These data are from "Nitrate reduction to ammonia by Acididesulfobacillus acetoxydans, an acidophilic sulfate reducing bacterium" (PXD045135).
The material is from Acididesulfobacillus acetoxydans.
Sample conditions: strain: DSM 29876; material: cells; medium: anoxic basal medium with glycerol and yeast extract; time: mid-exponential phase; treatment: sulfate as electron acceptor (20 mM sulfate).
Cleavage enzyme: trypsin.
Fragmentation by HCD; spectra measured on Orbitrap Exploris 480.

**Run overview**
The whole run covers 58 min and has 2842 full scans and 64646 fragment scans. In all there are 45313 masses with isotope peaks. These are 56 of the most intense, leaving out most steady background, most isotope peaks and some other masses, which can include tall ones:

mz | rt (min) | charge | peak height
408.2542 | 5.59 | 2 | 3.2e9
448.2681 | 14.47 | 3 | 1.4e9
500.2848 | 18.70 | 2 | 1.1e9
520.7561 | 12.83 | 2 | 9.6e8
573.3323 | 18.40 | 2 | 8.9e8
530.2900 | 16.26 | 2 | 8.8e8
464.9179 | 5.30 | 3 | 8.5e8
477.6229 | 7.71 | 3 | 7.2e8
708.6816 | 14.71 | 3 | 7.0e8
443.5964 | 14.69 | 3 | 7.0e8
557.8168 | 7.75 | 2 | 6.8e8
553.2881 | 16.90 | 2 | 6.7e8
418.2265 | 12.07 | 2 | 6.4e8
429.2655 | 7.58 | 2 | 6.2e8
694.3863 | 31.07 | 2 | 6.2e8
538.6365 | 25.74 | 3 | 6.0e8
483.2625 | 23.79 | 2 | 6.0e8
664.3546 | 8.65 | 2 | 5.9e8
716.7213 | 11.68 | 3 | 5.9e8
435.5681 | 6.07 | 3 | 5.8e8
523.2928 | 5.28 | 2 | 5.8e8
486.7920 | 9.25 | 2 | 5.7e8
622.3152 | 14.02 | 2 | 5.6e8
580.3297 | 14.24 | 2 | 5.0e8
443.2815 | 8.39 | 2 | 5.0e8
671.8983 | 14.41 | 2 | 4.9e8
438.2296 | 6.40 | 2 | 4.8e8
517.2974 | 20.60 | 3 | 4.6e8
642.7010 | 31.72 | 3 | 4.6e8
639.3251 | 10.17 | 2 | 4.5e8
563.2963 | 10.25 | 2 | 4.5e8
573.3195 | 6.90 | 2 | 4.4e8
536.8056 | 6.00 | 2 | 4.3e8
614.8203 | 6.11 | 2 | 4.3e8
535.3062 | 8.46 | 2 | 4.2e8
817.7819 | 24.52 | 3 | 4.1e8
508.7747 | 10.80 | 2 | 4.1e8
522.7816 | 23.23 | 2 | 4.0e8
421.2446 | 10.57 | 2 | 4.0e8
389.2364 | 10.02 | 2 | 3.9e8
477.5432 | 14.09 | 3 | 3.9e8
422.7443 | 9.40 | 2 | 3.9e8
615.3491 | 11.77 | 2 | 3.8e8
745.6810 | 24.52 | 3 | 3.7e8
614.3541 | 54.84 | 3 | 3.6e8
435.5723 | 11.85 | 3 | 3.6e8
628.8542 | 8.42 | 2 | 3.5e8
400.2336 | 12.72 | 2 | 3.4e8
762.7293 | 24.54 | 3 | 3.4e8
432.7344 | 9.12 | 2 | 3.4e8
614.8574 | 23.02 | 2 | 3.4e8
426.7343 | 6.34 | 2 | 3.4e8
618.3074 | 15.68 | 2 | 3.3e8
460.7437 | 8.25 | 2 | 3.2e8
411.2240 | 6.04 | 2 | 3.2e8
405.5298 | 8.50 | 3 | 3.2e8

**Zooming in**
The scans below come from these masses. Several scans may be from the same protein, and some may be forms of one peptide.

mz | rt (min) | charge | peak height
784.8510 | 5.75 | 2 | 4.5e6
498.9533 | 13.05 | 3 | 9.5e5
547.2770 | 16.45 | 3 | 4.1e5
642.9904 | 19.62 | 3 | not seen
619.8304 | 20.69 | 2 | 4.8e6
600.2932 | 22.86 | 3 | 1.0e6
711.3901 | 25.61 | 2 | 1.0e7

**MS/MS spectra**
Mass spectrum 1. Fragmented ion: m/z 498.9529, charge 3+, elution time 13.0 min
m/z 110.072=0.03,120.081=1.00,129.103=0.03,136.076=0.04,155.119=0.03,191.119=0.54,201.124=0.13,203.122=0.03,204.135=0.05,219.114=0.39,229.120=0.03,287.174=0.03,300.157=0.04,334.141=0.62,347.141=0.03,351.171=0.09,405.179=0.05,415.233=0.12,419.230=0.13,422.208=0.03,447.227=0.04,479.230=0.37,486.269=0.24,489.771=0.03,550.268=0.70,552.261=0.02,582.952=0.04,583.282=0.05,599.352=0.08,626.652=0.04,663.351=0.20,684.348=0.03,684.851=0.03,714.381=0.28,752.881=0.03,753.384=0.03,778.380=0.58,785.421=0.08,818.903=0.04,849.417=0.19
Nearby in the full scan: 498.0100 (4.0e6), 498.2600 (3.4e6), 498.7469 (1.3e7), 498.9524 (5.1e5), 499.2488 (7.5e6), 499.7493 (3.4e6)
Identified fragments: {"y1-H2O": 129.10, "a2": 203.12, "immonium Y": 136.08}
Best match: VMYQAVETGLKKK
How sure: 60%
Apparently also in the isolation window: FADIAGAM[+15.9949]GK (2+, m/z 498.75): y2 204.14, b2 219.11, b3 334.14, y3 351.17, y4 422.21, b4 447.23, y5 479.23, y6 550.27, y7 663.35, y8 778.38, y9 849.42

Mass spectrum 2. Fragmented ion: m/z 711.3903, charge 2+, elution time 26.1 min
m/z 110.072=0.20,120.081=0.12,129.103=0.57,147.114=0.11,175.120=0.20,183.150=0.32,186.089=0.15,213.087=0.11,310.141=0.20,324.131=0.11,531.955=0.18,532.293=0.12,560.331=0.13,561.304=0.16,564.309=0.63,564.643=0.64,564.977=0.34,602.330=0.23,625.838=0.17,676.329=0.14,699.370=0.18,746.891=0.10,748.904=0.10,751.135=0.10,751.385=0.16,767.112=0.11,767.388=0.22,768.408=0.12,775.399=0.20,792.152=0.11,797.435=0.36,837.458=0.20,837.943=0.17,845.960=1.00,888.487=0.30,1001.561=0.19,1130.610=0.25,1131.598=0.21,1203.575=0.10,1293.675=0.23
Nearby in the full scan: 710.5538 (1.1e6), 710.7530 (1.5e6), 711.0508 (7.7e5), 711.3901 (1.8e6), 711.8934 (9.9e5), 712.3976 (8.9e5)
Identified fragments: {"y1": 175.12, "y5": 561.30, "y6": 676.33, "y7": 775.40, "y8": 888.49, "y9": 1001.56, "y10": 1130.61, "y11": 1293.68}
Best match: KYEILVDSIEGR
How sure: 99%

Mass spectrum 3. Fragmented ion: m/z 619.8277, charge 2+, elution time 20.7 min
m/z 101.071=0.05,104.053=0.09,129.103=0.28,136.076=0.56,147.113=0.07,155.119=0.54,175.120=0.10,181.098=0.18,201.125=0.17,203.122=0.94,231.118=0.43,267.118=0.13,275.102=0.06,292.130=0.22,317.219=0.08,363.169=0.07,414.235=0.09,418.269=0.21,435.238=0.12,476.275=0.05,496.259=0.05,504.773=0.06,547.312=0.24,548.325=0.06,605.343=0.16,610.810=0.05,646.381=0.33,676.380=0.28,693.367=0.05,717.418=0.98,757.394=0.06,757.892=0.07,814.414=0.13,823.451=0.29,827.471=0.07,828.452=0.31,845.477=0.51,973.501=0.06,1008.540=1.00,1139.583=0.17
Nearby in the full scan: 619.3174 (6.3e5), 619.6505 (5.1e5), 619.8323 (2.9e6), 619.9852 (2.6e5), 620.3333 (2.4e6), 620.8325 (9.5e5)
Identified fragments: {"y1": 147.11, "y3": 317.22, "y4": 418.27, "y5": 547.31, "y6": 646.38, "y7": 717.42, "y8": 845.48, "y9": 1008.54, "y9²⁺": 504.77, "y10": 1139.58, "b2": 231.12, "y1-H2O": 129.10, "y8-H2O": 827.47, "y8-NH3": 828.45, "y8-H2O²⁺": 414.24, "y9-NH3²⁺": 496.26, "a2": 203.12, "internal YQ": 292.13, "internal YQA": 363.17, "immonium Q": 101.07, "immonium M": 104.05, "immonium Y": 136.08}
Best match: VMYQAVETGLK
How sure: 99%
Apparently also in the isolation window: DGDKFAGIPYR (2+, m/z 619.81): y1 175.12, y3 435.24, y4 548.33, y5 605.34, y6 676.38, y7 823.45

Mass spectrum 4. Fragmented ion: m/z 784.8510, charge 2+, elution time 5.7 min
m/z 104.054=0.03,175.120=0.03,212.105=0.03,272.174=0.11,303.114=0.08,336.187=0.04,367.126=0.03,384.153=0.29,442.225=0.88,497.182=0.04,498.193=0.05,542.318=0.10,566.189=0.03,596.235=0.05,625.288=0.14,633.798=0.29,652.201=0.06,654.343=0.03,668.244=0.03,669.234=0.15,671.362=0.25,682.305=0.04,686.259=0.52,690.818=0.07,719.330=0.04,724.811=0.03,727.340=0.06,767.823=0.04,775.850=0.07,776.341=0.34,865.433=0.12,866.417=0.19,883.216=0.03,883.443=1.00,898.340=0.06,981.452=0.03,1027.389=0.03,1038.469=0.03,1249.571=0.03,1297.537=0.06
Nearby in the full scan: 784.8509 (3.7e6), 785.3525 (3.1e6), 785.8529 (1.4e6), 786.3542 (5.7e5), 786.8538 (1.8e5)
Identified fragments: {"y1": 175.12, "y2": 272.17, "y4": 542.32, "y5": 671.36, "y7": 883.44, "y7²⁺": 442.23, "y11²⁺": 633.80, "y12²⁺": 690.82, "y13²⁺": 719.33, "b3": 303.11, "b7": 686.26, "b9": 898.34, "b10": 1027.39, "b12": 1297.54, "y7-H2O": 865.43, "y7-NH3": 866.42, "y8-NH3": 981.45, "y9-NH3": 1038.47, "y11-NH3": 1249.57, "y11-NH3²⁺": 625.29, "y12-NH3²⁺": 682.31, "b5-NH3": 497.18, "b7-H2O": 668.24, "b7-NH3": 669.23, "precursor-H2O²⁺": 775.85, "precursor-NH3²⁺": 776.34, "internal NP": 212.11, "internal PNGD": 384.15, "internal PNGDPD": 596.24, "immonium M": 104.05}
Best match: MGNPNGDPDENRPR
How sure: 99%

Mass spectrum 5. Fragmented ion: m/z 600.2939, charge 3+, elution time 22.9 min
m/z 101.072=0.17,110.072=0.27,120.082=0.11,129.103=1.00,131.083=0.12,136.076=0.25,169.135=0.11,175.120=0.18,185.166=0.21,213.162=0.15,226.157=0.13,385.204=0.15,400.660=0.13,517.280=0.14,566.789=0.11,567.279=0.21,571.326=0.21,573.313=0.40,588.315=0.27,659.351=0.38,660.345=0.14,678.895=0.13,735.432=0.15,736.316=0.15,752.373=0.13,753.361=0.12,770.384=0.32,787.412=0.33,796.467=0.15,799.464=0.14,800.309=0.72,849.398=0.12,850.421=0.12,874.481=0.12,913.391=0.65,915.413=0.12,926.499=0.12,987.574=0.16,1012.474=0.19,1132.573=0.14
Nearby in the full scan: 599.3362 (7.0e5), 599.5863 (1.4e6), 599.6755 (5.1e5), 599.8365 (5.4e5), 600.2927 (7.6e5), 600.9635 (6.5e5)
Identified fragments: {"y4": 517.28, "y5": 588.32, "y6": 659.35, "y7": 787.41, "b6": 800.31, "b6²⁺": 400.66, "b7": 913.39, "b8": 1012.47, "y1-H2O": 129.10, "y7-NH3": 770.38, "b6-CH4SO": 736.32, "b7-CH4SO": 849.40, "immonium Q": 101.07, "immonium Y": 136.08}
Best match: MRSYM[+15.9949]DLVQAANQQK
How sure: 50%
Also possible: M[+15.9949]RSYMDLVQAANQQK 40%
The peaks do not settle the modification site.

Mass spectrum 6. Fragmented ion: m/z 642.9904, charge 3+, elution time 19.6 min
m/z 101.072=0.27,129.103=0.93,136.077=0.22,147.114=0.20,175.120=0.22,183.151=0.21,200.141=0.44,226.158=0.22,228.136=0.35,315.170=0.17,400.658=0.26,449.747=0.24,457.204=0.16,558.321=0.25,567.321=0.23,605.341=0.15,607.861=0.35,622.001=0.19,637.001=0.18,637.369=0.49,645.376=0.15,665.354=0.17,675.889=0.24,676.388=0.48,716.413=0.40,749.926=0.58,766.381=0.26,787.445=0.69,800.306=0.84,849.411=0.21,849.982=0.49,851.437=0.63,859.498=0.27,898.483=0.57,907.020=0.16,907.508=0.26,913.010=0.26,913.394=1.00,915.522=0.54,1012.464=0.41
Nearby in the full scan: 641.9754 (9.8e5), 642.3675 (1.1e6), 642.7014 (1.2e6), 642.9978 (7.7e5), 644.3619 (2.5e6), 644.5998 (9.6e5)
Identified fragments: {"y1": 147.11, "y5": 645.38, "y6": 716.41, "y7": 787.45, "y8": 915.52, "b6": 800.31, "b6²⁺": 400.66, "b7": 913.39, "b7²⁺": 457.20, "b8": 1012.46, "y1-H2O": 129.10, "y8-NH3": 898.48, "y8-NH3²⁺": 449.75, "precursor-H2O³⁺": 637.00, "immonium Q": 101.07, "immonium Y": 136.08}
Best match: MRSYM[+15.9949]DLVQAANQQKK
How sure: 60%
Also possible: M[+15.9949]RSYMDLVQAANQQKK 25%
The peaks do not settle the modification site.

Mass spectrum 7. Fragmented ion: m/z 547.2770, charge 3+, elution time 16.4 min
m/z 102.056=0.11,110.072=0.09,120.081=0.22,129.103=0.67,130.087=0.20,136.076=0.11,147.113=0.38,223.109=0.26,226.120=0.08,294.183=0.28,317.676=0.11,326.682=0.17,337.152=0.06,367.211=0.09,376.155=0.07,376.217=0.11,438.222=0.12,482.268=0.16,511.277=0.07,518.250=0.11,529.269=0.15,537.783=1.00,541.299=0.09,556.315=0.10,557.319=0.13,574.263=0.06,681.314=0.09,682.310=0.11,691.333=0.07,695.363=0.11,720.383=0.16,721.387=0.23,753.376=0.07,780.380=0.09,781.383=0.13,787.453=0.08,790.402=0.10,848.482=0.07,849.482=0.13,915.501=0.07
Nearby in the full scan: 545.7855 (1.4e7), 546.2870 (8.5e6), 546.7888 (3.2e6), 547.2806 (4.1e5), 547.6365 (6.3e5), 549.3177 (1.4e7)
Identified fragments: {"y1": 147.11, "y7": 787.45, "y8": 915.50, "y12²⁺": 695.36, "y1-H2O": 129.10, "y1-NH3": 130.09, "a2": 223.11, "immonium Y": 136.08}
Best match: SYM[+15.9949]DLVQAANQQKK
How sure: 90%

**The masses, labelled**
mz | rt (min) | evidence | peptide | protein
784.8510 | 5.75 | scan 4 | MGNPNGDPDENRPR | CRISPR-associated protein Csh2 (A0A8S0XCT7)
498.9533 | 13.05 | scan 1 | VMYQAVETGLKKK (uncertain) | L-serine dehydratase (A0A8S0VY86), if the peptide is right
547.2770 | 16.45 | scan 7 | SYM[+15.9949]DLVQAANQQKK | L-serine dehydratase (A0A8S0VY86)
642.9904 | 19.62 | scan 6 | MRSYM[+15.9949]DLVQAANQQKK (site uncertain) | L-serine dehydratase (A0A8S0VY86)
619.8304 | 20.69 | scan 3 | VMYQAVETGLK | L-serine dehydratase (A0A8S0VY86)
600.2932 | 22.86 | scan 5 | MRSYM[+15.9949]DLVQAANQQK (site uncertain) | L-serine dehydratase (A0A8S0VY86)
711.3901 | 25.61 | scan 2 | KYEILVDSIEGR | CRISPR-associated protein Csh2 (A0A8S0XCT7)

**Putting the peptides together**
- Scans 2 and 4: 2 peptides of CRISPR-associated protein Csh2 (DEACI_0126, A0A8S0XCT7). These scans cover residues 22-35 and 61-72 of its 328 residues.
- Scans 3, 5, 6 and 7: 4 peptides of L-serine dehydratase (DEACI_0848, A0A8S0VY86). These scans cover residues 1-16 and 47-57 of its 287 residues. Scan 1 may belong here too.